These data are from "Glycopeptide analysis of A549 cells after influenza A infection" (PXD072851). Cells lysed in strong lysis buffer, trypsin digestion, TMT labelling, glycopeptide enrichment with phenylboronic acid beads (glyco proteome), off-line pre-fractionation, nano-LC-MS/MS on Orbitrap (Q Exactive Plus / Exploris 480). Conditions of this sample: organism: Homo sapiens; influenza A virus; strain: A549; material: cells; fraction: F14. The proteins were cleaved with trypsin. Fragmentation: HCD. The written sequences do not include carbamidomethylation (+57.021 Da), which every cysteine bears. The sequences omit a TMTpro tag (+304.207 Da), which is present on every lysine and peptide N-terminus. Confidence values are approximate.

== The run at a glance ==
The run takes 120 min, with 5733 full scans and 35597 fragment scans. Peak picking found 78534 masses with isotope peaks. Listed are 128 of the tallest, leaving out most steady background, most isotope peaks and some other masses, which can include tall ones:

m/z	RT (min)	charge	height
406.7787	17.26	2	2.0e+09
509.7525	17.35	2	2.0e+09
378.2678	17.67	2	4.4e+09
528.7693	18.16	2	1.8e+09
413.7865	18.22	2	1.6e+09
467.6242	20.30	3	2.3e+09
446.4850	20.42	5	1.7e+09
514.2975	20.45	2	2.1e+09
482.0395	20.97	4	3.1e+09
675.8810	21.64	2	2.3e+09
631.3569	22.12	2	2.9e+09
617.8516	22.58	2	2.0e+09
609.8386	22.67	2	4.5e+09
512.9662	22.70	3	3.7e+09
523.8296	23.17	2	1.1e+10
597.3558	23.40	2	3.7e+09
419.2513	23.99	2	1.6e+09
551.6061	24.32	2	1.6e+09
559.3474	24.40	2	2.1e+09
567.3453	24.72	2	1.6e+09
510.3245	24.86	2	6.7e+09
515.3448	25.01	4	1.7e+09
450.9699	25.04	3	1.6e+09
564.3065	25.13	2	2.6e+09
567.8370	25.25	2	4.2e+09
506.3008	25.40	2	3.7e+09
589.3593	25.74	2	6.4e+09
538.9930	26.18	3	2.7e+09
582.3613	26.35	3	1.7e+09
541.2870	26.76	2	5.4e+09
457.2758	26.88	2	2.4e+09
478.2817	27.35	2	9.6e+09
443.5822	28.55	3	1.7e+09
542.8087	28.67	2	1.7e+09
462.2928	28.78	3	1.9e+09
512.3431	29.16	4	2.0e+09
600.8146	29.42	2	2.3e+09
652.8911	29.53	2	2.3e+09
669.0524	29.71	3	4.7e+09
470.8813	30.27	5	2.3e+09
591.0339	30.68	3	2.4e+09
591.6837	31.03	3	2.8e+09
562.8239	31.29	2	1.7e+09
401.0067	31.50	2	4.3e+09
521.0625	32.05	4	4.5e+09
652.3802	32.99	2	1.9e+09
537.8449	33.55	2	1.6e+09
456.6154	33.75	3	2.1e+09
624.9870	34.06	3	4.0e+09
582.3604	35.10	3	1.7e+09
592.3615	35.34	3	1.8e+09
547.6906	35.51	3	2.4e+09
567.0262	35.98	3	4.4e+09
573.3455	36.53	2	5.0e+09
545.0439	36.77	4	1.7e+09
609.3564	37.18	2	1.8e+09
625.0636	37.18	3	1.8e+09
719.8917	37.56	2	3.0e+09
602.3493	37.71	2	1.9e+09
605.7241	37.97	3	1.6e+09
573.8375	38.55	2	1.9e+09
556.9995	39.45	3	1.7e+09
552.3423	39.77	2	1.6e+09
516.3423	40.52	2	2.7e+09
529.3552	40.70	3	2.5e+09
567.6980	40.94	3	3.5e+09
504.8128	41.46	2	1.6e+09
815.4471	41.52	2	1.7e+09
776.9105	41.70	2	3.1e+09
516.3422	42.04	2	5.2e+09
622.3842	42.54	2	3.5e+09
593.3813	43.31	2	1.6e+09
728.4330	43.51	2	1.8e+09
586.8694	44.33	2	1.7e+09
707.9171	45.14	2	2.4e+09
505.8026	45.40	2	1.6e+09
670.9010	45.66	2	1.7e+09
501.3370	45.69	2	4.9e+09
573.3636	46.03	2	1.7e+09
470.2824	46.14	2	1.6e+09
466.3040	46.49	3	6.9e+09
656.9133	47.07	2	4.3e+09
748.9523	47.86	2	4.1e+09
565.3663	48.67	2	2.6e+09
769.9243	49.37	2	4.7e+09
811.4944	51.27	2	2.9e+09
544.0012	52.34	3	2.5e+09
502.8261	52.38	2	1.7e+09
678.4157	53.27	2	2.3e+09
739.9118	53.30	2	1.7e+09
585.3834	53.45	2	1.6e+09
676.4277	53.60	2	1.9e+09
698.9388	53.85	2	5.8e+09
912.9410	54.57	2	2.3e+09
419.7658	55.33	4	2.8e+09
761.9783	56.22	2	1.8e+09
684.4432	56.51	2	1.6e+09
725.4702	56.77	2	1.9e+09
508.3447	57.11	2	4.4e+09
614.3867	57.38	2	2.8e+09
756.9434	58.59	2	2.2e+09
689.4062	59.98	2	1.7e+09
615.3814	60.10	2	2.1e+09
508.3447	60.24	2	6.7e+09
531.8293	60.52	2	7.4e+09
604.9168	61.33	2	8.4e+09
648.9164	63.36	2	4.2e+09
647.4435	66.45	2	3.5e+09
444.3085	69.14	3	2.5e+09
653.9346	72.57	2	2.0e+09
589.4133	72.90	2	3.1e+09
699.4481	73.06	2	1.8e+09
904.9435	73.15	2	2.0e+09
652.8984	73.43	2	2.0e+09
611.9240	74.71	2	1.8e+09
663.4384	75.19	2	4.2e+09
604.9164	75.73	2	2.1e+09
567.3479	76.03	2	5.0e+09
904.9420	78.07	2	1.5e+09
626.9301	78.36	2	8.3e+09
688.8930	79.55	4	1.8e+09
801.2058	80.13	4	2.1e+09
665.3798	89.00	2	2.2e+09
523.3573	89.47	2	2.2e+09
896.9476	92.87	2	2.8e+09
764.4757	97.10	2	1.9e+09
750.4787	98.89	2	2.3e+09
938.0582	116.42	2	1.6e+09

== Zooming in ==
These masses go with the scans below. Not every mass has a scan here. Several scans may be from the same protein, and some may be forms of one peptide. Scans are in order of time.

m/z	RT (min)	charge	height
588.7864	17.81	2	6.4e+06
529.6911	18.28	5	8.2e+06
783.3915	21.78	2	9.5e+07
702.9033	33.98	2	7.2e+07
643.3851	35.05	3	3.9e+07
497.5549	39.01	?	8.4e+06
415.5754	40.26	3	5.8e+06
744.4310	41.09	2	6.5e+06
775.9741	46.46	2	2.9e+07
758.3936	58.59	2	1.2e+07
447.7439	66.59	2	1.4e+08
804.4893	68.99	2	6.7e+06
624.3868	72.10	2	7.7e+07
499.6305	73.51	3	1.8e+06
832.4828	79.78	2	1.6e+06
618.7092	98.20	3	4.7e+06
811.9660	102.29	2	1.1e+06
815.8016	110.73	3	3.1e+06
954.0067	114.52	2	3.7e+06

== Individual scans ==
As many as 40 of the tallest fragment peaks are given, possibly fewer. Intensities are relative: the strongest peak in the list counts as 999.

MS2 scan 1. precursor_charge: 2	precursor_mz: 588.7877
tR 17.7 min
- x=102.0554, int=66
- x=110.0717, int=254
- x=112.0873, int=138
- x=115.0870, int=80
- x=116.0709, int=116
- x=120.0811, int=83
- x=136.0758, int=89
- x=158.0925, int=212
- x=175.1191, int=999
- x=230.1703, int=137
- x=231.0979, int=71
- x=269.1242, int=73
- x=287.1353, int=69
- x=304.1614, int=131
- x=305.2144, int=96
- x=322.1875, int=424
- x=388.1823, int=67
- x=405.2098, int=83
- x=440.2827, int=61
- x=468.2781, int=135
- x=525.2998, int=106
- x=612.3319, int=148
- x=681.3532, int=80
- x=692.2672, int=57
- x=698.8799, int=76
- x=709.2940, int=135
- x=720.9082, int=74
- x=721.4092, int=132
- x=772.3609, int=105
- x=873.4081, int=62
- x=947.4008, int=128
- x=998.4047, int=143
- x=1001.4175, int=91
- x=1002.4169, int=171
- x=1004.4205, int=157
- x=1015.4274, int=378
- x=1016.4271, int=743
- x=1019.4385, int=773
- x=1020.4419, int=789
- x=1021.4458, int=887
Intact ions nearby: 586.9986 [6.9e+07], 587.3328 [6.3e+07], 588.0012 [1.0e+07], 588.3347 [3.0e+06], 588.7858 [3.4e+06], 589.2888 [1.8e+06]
Assignment: YGSCTER
Assignment confidence: 99%
Source protein: Nuclear pore complex protein Nup214 (NUP214, P35658)
Peak annotations: 175.1191: y1+ | 158.0925: y1-NH3+ | 612.3319: b3+ | 112.0873: immonium R-NH3 | 709.2940: y6+ | 468.2781: b1+ | 304.1614: y2+ | 525.2998: b2+ | 772.3609: b4+ | 305.2144: intact tag | 136.0758: immonium Y | 405.2098: y3+ | 287.1353: y2-NH3+ | 388.1823: y3-NH3+ | 102.0554: immonium E | 873.4081: b5+ | 440.2827: a1+ | 692.2672: y6-NH3+

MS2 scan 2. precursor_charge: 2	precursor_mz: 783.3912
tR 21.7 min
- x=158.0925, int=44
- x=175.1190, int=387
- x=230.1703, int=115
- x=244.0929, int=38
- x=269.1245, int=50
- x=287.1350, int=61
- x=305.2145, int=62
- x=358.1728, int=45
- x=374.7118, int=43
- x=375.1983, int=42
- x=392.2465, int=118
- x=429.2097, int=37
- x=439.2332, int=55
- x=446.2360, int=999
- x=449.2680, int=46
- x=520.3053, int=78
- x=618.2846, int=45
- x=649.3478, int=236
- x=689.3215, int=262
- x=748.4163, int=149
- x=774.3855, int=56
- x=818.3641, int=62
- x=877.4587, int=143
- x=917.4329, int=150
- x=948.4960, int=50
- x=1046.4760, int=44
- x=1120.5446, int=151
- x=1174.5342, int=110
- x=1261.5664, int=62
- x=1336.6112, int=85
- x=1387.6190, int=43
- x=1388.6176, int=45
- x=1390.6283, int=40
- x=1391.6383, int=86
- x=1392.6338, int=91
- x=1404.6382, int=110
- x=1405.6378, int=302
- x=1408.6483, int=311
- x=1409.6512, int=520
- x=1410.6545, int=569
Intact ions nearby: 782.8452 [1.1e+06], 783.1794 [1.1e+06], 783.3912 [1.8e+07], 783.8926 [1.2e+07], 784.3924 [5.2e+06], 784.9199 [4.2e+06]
Assignment: SGAEVEAGDAAER
Assignment confidence: 99%
Source protein: Isoform 2 of Ribonucleoprotein PTB-binding 1 (RAVER1, Q8IY67-2) (or a close relative)
Peak annotations: 446.2360: y4+ | 175.1190: y1+ | 689.3215: y7+ | 649.3478: b4+ | 1120.5446: b9+ | 917.4329: y9+ | 748.4163: b5+ | 877.4587: b6+ | 392.2465: b1+ | 1174.5342: y12+ | 520.3053: b3+ | 305.2145: intact tag | 818.3641: y8+ | 287.1350: y2-NH3+ | 774.3855: p-H2O++ | 948.4960: b7+ | 449.2680: b2+ | 358.1728: y3-NH3+ | 618.2846: y6+ | 1046.4760: y10+ | 158.0925: y1-NH3+ | 375.1983: y3+ | 244.0929: int(AGD) | 429.2097: y4-NH3+

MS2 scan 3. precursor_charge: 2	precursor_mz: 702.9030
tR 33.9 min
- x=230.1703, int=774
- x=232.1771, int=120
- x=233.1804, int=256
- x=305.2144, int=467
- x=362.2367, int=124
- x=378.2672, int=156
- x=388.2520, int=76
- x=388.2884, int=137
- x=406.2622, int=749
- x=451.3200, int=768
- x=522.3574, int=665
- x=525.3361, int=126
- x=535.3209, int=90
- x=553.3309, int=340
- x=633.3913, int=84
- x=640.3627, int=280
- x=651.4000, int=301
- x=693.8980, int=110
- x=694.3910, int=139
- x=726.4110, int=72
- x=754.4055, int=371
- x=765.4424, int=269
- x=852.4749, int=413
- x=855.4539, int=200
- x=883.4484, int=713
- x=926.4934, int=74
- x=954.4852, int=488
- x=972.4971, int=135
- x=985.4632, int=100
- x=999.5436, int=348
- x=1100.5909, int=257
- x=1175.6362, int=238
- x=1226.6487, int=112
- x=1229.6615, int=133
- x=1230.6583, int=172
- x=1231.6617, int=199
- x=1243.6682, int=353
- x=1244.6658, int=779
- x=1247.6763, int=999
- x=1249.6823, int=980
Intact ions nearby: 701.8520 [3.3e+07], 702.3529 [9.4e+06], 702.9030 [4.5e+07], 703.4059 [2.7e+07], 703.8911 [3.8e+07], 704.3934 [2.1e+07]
Assignment: TFSNEAK
Assignment confidence: 99%
Source protein: Nuclear pore complex protein Nup214 (NUP214, P35658)
Peak annotations: 451.3200: y1+ | 406.2622: b1+ | 883.4484: b5+ | 522.3574: y2+ | 954.4852: b6+ | 305.2144: intact tag | 852.4749: y5+ | 754.4055: b4+ | 999.5436: y6+ | 553.3309: b2+ | 651.4000: y3+ | 640.3627: b3+ | 765.4424: y4+ | 855.4539: a5+ | 378.2672: a1+ | 694.3910: p-NH3++ | 525.3361: a2+ | 693.8980: p-H2O++ | 535.3209: b2-H2O+ | 633.3913: y3-H2O+ | 926.4934: a6+ | 726.4110: a4+

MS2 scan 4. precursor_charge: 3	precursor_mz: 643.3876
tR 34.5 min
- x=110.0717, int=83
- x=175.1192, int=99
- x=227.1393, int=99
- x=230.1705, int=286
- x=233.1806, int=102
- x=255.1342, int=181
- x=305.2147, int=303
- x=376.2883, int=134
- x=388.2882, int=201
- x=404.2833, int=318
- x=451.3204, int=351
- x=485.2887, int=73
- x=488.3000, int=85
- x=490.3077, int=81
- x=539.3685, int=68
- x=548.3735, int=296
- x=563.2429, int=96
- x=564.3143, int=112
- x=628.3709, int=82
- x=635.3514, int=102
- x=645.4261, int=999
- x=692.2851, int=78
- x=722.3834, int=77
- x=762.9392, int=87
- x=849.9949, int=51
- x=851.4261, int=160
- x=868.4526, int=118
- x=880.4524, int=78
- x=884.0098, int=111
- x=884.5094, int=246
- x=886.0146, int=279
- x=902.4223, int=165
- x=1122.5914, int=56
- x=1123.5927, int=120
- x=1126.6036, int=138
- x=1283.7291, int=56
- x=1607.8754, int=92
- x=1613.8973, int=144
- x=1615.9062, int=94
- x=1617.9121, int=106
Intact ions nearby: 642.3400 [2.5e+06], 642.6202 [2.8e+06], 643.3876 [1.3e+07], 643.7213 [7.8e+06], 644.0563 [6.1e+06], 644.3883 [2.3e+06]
Assignment: VCASEKPPK
Assignment confidence: 99%
Source protein: Ubiquitin carboxyl-terminal hydrolase 5 (USP5, P45974)
Peak annotations: 645.4261: y3+ | 451.3204: y1+ | 404.2833: b1+ | 305.2147: intact tag | 548.3735: y2+ | 851.4261: b5+ | 376.2883: a1+ | 564.3143: b2+ | 635.3514: b3+ | 762.9392: y8++ | 722.3834: b4+ | 539.3685: y4++ | 1283.7291: b6+

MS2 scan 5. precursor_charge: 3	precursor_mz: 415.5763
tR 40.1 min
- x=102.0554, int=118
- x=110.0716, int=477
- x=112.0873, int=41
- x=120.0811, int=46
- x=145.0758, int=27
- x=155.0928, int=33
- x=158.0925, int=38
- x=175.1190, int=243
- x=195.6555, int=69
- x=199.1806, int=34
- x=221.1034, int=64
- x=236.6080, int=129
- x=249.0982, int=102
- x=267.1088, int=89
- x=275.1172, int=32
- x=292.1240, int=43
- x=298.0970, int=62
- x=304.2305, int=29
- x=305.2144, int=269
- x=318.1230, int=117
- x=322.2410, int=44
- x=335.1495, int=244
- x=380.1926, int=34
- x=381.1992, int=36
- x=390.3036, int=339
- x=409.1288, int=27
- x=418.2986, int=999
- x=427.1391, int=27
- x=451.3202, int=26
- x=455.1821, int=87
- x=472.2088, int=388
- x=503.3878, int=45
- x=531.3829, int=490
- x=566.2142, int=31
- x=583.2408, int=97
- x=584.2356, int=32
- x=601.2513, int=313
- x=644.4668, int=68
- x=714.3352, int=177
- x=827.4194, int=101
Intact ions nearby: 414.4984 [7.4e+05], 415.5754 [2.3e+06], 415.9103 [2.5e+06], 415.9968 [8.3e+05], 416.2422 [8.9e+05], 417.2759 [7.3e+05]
Assignment: ILLEHCR
Assignment confidence: 60%
Not ruled out: LLLEHCR, probability 35%
The I/L forms fit the peaks equally well.
Source protein: Dedicator of cytokinesis protein 1 (DOCK1, Q14185) (or a close relative)
Peak annotations (first sequence): 418.2986: b1+ | 531.3829: b2+ | 110.0716: immonium H | 472.2088: y3+ | 390.3036: a1+ | 601.2513: y4+ | 305.2144: intact tag | 335.1495: y2+ | 175.1190: y1+ | 714.3352: y5+ | 236.6080: y3++ | 102.0554: immonium E | 318.1230: y2-NH3+ | 249.0982: int(EH-H2O) | 827.4194: y6+ | 583.2408: y4-H2O+ | 267.1088: int(EH) | 455.1821: y3-NH3+ | 644.4668: b3+ | 298.0970: int(HC) | 503.3878: a2+ | 292.1240: y4-H2O++ | 112.0873: immonium R-NH3 | 158.0925: y1-NH3+ | 380.1926: int(LEH) | 427.1391: int(EHC) | 409.1288: int(EHC-H2O)

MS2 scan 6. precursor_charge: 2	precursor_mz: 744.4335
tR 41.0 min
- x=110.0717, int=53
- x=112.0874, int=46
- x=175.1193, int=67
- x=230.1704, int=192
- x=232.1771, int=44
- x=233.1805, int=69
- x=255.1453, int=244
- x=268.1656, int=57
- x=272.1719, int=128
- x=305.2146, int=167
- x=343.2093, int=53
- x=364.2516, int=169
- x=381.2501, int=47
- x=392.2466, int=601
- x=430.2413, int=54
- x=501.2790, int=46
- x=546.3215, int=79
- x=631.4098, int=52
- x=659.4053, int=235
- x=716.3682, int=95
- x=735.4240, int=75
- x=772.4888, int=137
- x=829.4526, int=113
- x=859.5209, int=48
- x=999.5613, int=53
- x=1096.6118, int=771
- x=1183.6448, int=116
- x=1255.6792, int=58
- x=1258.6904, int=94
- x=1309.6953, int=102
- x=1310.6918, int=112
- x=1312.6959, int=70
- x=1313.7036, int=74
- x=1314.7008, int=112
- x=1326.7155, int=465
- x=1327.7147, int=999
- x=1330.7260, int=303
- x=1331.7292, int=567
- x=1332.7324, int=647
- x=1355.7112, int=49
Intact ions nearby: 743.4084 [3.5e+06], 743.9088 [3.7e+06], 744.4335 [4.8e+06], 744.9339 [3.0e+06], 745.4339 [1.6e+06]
Assignment: SPGIISQASAPR
Assignment confidence: 99%
Source protein: Dematin (DMTN, Q08495)
Peak annotations: 1096.6118: y11+ | 392.2466: b1+ | 255.1453: y2-NH3+ | 659.4053: b4+ | 364.2516: a1+ | 305.2146: intact tag | 772.4888: b5+ | 272.1719: y2+ | 829.4526: y8+ | 716.3682: y7+ | 546.3215: b3+ | 735.4240: p-H2O++ | 175.1193: y1+ | 268.1656: int(PGI) | 430.2413: y4+ | 343.2093: y3+ | 999.5613: y10+ | 631.4098: a4+ | 859.5209: b6+ | 381.2501: int(PGII) | 501.2790: y5+ | 112.0874: immonium R-NH3

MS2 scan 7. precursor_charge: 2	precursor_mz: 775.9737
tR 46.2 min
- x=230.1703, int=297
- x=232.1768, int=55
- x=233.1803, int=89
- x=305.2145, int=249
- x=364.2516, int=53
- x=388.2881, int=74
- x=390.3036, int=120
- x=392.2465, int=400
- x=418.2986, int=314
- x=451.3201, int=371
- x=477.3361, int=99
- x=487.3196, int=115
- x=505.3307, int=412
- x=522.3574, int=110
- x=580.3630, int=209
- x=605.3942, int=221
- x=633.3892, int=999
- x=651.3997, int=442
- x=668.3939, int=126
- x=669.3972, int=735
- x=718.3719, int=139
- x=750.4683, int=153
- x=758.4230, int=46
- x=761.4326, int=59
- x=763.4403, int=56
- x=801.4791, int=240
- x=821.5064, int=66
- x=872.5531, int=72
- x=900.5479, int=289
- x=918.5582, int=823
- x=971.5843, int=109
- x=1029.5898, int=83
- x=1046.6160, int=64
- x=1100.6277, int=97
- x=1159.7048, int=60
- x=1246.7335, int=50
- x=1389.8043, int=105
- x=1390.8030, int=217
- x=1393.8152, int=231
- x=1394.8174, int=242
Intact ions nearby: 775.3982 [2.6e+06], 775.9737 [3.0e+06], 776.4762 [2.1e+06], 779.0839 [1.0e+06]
Assignment: SLQPAVAEK
Assignment confidence: 99%
Source protein: Nuclear pore complex protein Nup214 (NUP214, P35658)
Peak annotations: 633.3892: b3+ | 918.5582: y6+ | 651.3997: y3+ | 505.3307: b2+ | 392.2465: b1+ | 451.3201: y1+ | 900.5479: b6+ | 305.2145: intact tag | 801.4791: b5+ | 605.3942: a3+ | 580.3630: y2+ | 750.4683: y4+ | 487.3196: b2-H2O+ | 971.5843: b7+ | 477.3361: a2+ | 1100.6277: b8+ | 1029.5898: y7-NH3+ | 872.5531: a6+ | 821.5064: y5+ | 1046.6160: y7+ | 1159.7048: y8+ | 364.2516: a1+

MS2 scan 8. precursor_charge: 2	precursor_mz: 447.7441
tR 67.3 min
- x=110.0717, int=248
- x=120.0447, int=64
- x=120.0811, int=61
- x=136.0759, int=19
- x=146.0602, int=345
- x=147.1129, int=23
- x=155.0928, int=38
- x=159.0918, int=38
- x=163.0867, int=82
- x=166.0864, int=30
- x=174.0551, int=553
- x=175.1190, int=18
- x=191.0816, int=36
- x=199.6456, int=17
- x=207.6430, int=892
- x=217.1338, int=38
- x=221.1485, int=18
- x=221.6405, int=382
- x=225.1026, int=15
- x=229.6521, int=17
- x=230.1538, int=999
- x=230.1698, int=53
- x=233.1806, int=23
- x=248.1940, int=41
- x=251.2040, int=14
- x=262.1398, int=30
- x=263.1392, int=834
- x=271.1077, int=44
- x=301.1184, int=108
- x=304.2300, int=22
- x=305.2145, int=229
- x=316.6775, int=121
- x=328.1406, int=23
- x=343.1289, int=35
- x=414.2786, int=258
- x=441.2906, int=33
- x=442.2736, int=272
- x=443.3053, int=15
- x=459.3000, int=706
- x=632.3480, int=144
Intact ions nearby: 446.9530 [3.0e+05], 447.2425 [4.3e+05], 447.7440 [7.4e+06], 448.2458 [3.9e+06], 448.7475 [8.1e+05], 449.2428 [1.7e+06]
Assignment: no reliable match

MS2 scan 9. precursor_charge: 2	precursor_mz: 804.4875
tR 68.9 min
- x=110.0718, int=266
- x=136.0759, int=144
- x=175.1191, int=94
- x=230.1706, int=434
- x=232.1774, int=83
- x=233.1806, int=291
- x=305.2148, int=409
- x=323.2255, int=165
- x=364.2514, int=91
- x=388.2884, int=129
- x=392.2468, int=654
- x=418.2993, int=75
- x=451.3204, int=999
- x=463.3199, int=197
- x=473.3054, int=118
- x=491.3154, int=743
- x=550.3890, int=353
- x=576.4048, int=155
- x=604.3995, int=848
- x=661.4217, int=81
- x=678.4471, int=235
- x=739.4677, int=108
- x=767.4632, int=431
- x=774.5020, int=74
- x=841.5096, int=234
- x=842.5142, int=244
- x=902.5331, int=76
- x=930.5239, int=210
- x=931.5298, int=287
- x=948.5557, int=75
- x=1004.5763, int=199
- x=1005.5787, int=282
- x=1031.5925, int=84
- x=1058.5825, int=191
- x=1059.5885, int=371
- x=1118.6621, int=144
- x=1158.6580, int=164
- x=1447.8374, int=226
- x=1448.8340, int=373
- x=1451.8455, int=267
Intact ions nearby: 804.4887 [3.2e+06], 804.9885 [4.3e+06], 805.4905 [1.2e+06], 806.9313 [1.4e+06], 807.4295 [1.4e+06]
Assignment: SVIYYQVK
Assignment confidence: 99%
Source protein: Dedicator of cytokinesis protein 1 (DOCK1, Q14185)
Peak annotations: 451.3204: y1+ | 604.3995: b3+ | 491.3154: b2+ | 392.2468: b1+ | 767.4632: b4+ | 305.2148: intact tag | 550.3890: y2+ | 842.5142: y4+ 13C | 678.4471: y3+ | 841.5096: y4+ | 930.5239: b5+ | 1004.5763: y5+ | 463.3199: a2+ | 1058.5825: b6+ | 576.4048: a3+ | 136.0759: immonium Y | 473.3054: b2-H2O+ | 739.4677: a4+ | 364.2514: a1+ | 661.4217: y3-NH3+ | 902.5331: a5+

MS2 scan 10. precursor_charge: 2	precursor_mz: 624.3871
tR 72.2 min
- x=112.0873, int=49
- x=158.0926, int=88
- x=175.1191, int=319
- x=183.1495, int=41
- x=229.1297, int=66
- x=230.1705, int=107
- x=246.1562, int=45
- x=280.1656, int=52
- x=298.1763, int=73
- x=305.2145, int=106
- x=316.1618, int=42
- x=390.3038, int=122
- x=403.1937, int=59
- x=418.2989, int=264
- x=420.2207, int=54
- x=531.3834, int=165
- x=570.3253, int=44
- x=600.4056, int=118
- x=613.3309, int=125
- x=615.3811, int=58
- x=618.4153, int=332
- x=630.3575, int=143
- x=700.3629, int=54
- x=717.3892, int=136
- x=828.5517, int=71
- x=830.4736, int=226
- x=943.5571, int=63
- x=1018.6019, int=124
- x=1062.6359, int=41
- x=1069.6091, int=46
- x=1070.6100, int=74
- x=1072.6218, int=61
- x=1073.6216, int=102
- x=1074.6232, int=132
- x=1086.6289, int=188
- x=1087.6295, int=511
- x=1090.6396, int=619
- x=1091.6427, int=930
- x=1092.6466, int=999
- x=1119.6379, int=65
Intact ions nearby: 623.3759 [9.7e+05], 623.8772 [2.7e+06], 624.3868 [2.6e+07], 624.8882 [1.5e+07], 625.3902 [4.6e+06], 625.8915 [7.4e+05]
Assignment: LLSPLSSAR
Assignment confidence: 99%
Source protein: Isoform 2 of Ribonucleoprotein PTB-binding 1 (RAVER1, Q8IY67-2)
Peak annotations: 618.4153: b3+ | 175.1191: y1+ | 418.2989: b1+ | 830.4736: y8+ | 531.3834: b2+ | 630.3575: y6+ | 717.3892: y7+ | 613.3309: y6-NH3+ | 390.3038: a1+ | 600.4056: b3-H2O+ | 305.2145: intact tag | 158.0926: y1-NH3+ | 298.1763: int(LSP) | 828.5517: b5+ | 229.1297: y2-NH3+ | 403.1937: y4-NH3+ | 615.3811: p-H2O++ | 420.2207: y4+ | 700.3629: y7-NH3+ | 280.1656: int(LSP-H2O) | 112.0873: immonium R-NH3 | 246.1562: y2+ | 316.1618: y3-NH3+

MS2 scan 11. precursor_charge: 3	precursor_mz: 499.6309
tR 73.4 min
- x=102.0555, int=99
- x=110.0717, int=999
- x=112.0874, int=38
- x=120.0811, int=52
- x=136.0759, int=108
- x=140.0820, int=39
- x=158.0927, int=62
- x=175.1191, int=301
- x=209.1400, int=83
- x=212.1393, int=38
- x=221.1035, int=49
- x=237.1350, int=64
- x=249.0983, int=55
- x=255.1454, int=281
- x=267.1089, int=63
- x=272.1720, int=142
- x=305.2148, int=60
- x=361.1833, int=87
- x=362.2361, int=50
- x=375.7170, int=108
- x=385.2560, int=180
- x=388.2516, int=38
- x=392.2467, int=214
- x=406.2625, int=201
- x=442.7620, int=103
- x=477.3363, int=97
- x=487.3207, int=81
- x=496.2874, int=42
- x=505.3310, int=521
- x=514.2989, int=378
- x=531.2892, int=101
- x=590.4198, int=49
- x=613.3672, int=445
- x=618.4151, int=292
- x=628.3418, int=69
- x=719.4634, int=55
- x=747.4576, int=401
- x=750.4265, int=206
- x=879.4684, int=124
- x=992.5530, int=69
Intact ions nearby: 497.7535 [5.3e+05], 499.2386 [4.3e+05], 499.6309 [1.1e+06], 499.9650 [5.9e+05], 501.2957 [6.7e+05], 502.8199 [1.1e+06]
Assignment: SLLEHVELPR
Assignment confidence: 99%
Source protein: Dematin (DMTN, Q08495)
Peak annotations: 110.0717: immonium H | 505.3310: b2+ | 613.3672: y5+ | 747.4576: b4+ | 514.2989: y4+ | 175.1191: y1+ | 618.4151: b3+ | 255.1454: y2-NH3+ | 392.2467: b1+ | 750.4265: y6+ | 385.2560: y3+ | 272.1720: y2+ | 879.4684: y7+ | 375.7170: y6++ | 442.7620: b5++ | 102.0555: immonium E | 477.3363: a2+ | 209.1400: int(HV-CO) | 487.3207: b2-H2O+ | 992.5530: y8+ | 237.1350: int(HV) | 267.1089: int(EH) | 158.0927: y1-NH3+ | 305.2148: intact tag | 249.0983: int(EH-H2O) | 719.4634: a4+ | 590.4198: a3+ | 496.2874: y4-H2O+ | 112.0874: immonium R-NH3

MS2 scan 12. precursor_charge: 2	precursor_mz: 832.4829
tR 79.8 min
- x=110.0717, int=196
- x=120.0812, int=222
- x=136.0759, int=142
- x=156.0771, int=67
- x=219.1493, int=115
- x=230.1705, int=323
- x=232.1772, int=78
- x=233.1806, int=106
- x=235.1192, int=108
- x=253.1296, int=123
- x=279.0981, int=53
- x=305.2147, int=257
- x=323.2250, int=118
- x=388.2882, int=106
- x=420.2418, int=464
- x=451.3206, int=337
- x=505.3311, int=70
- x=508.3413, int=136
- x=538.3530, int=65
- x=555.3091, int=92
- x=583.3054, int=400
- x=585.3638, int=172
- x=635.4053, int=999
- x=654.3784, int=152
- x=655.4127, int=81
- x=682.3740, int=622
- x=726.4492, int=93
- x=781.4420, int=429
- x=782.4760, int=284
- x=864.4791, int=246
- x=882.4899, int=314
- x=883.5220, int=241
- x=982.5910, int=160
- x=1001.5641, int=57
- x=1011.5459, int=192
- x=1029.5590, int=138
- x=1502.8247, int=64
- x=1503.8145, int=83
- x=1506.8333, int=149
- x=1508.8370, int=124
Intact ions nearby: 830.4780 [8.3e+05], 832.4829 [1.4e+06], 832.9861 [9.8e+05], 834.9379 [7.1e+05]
Assignment: DYVVTFPSK
Assignment confidence: 99%
Source protein: DIS3-like exonuclease 1 (DIS3L, Q8TF46)
Peak annotations: 635.4053: y3+ | 682.3740: b3+ | 420.2418: b1+ | 781.4420: b4+ | 583.3054: b2+ | 451.3206: y1+ | 882.4899: b5+ | 782.4760: y4+ | 305.2147: intact tag | 864.4791: b5-H2O+ | 883.5220: y5+ | 120.0812: immonium F | 1011.5459: b6-H2O+ | 982.5910: y6+ | 654.3784: a3+ | 136.0759: immonium Y | 1029.5590: b6+ | 555.3091: a2+ | 538.3530: y2+ | 1001.5641: a6+

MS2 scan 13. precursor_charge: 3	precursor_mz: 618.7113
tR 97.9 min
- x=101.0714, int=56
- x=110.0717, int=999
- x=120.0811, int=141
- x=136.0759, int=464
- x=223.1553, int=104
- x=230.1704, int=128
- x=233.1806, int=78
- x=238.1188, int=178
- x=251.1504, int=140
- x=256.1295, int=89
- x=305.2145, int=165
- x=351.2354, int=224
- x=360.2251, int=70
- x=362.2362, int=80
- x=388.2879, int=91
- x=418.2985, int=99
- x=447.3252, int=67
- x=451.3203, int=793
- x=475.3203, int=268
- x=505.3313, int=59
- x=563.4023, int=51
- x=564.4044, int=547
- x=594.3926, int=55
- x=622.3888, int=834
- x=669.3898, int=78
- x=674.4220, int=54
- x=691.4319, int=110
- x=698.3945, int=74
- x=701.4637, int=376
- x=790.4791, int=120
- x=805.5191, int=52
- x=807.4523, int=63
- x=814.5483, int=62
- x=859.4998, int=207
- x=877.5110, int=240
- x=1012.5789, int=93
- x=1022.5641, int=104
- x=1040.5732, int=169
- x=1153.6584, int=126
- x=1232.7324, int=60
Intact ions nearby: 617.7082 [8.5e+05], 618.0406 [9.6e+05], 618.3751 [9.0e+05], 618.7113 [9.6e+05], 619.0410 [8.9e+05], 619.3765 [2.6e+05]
Assignment: GIFPASYIHLK
Assignment confidence: 99%
Source protein: Dedicator of cytokinesis protein 1 (DOCK1, Q14185)
Peak annotations: 110.0717: immonium H | 622.3888: b3+ | 451.3203: y1+ | 564.4044: y2+ | 136.0759: immonium Y | 701.4637: y3+ | 475.3203: b2+ | 877.5110: b6+ | 351.2354: y3++ | 859.4998: b6-H2O+ | 238.1188: int(PAS-H2O) | 1040.5732: b7+ | 305.2145: intact tag | 120.0811: immonium F | 251.1504: int(IH) | 1153.6584: b8+ | 790.4791: b5+ | 1022.5641: b7-H2O+ | 223.1553: int(IH-CO) | 1012.5789: a7+ | 256.1295: int(PAS) | 362.2362: b1+ | 447.3252: a2+ | 814.5483: y4+ | 1232.7324: y8+ | 594.3926: a3+

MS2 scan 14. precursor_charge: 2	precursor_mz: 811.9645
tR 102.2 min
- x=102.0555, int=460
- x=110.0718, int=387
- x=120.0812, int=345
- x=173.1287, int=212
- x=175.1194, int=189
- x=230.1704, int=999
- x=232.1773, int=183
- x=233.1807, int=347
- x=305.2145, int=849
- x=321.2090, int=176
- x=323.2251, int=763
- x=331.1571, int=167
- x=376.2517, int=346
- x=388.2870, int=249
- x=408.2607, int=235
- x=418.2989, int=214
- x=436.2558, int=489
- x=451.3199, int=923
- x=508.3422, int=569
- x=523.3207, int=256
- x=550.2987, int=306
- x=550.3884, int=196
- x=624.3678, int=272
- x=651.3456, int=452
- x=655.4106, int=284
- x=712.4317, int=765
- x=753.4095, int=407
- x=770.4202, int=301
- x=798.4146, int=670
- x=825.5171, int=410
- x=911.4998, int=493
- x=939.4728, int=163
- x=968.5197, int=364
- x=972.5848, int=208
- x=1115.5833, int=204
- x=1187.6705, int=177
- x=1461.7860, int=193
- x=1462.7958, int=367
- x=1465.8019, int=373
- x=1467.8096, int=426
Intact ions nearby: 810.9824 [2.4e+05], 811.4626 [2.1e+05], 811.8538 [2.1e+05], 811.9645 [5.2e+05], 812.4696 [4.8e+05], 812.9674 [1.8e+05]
Assignment: MNTFLGFGK
Assignment confidence: 99%
Source protein: Ubiquitin carboxyl-terminal hydrolase 5 (USP5, P45974)
Peak annotations: 451.3199: y1+ | 305.2145: intact tag | 712.4317: y4+ | 798.4146: b4+ | 508.3422: y2+ | 911.4998: b5+ | 436.2558: b1+ | 651.3456: b3+ | 825.5171: y5+ | 968.5197: b6+ | 120.0812: immonium F | 550.2987: b2+ | 770.4202: a4+ | 655.4106: y3+ | 408.2607: a1+ | 972.5848: y6+ | 1115.5833: b7+ | 1187.6705: y8+

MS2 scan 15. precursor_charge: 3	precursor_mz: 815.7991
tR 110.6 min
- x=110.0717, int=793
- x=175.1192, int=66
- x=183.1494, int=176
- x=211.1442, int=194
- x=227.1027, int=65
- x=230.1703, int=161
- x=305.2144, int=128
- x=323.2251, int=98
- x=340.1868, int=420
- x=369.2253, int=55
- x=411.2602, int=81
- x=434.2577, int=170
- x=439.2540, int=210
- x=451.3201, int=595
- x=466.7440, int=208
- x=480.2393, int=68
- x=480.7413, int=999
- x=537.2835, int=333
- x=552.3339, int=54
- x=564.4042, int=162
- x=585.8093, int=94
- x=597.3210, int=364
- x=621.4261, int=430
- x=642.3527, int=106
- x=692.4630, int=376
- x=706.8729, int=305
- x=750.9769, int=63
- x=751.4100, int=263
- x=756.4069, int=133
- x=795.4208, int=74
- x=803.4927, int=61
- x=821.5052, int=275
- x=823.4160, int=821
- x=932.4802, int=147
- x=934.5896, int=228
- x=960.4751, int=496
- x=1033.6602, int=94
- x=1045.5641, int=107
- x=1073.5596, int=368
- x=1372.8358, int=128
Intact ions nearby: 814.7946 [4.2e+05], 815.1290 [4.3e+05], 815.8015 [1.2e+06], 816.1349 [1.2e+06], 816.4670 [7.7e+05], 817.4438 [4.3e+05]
Assignment: EYPEHLPLEVLEAGIK
Assignment confidence: 99%
Source protein: DIS3-like exonuclease 1 (DIS3L, Q8TF46)
Peak annotations: 480.7413: b5++ | 823.4160: b4+ | 110.0717: immonium H | 451.3201: y1+ | 960.4751: b5+ | 621.4261: y3+ | 340.1868: int(PLE) | 692.4630: y4+ | 1073.5596: b6+ | 597.3210: b2+ | 537.2835: b6++ | 706.8729: b9++ | 821.5052: y5+ | 934.5896: y6+ | 439.2540: int(PLEV) | 211.1442: int(LP) | 183.1494: int(LP-CO) | 434.2577: b1+ | 564.4042: y2+ | 932.4802: a5+ | 756.4069: b10++ | 305.2144: intact tag | 1372.8358: y10+ | 1045.5641: a6+ | 642.3527: b8++ | 585.8093: b7++ | 1033.6602: y7+ | 411.2602: y5++ | 795.4208: a4+ | 227.1027: int(PE) | 803.4927: y5-H2O+

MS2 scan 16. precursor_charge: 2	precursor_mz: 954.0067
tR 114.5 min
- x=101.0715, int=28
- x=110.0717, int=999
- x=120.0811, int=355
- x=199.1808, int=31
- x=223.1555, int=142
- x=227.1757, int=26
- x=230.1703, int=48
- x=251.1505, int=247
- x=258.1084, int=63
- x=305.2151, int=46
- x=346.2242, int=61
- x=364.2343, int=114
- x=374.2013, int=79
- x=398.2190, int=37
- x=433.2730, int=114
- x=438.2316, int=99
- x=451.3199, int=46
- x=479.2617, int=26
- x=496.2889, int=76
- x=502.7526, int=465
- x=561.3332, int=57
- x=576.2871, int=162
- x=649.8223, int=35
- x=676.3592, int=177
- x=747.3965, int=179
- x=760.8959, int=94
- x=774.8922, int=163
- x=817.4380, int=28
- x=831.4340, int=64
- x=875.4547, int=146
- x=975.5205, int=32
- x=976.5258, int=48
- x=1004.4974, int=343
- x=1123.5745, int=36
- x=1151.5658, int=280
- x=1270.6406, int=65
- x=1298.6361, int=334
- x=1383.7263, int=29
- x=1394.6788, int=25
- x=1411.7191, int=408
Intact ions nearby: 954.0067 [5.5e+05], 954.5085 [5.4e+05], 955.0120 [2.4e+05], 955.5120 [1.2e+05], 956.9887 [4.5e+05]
Assignment: QQDAQEFFLHLIN
Assignment confidence: 99%
Source protein: Ubiquitin carboxyl-terminal hydrolase 5 (USP5, P45974)
Peak annotations: 110.0717: immonium H | 1411.7191: b9+ | 120.0811: immonium F | 1004.4974: b6+ | 1298.6361: b8+ | 1151.5658: b7+ | 251.1505: int(LH) | 747.3965: b4+ | 676.3592: b3+ | 774.8922: b10++ | 875.4547: b5+ | 223.1555: int(LH-CO) | 364.2343: int(LHL) | 433.2730: b1+ | 496.2889: y4+ | 1270.6406: a8+ | 831.4340: b11++ | 258.1084: int(QE) | 561.3332: b2+ | 305.2151: intact tag | 398.2190: int(FLH) | 1123.5745: a7+ | 199.1808: int(LI-CO) | 1383.7263: a9+ | 101.0715: immonium Q | 479.2617: y4-NH3+ | 227.1757: int(LI)

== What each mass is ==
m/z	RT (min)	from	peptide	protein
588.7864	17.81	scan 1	YGSCTER	NUP214
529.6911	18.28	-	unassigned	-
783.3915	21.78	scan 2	SGAEVEAGDAAER	RAVER1 (or a close relative)
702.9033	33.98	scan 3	TFSNEAK	NUP214
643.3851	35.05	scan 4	VCASEKPPK	USP5
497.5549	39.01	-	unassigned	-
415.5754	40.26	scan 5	ILLEHCR (I or L uncertain)	DOCK1 (or a close relative)
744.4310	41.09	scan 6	SPGIISQASAPR	DMTN
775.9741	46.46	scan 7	SLQPAVAEK	NUP214
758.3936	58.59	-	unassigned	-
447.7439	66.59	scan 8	unassigned	-
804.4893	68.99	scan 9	SVIYYQVK	DOCK1
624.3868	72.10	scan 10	LLSPLSSAR	RAVER1
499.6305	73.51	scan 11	SLLEHVELPR	DMTN
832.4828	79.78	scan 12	DYVVTFPSK	DIS3L
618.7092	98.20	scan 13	GIFPASYIHLK	DOCK1
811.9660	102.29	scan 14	MNTFLGFGK	USP5
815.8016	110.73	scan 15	EYPEHLPLEVLEAGIK	DIS3L
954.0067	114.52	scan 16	QQDAQEFFLHLIN	USP5

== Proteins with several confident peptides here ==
- Scans 1, 3 and 7: 3 peptides of Nuclear pore complex protein Nup214 (NUP214, P35658). These scans cover residues 127-133, 295-301 and 683-691 of its 2090 residues.
- Scans 2 and 10: 2 peptides of Isoform 2 of Ribonucleoprotein PTB-binding 1 (RAVER1, Q8IY67-2). These scans cover residues 17-29 and 565-573 of its 739 residues. 1 of the peptides could also come from a close relative.
- Scans 4, 14 and 16: 3 peptides of Ubiquitin carboxyl-terminal hydrolase 5 (USP5, P45974). These scans cover residues 47-55, 433-445 and 837-845 of its 858 residues.
- Scans 5, 9 and 13: 3 peptides of Dedicator of cytokinesis protein 1 (DOCK1, Q14185). These scans cover residues 58-68, 480-487 and 1152-1158 of its 1865 residues. 1 of the peptides could also come from a close relative.
- Scans 6 and 11: 2 peptides of Dematin (DMTN, Q08495). These scans cover residues 71-80 and 105-116 of its 405 residues.
- Scans 12 and 15: 2 peptides of DIS3-like exonuclease 1 (DIS3L, Q8TF46). These scans cover residues 224-239 and 344-352 of its 1054 residues.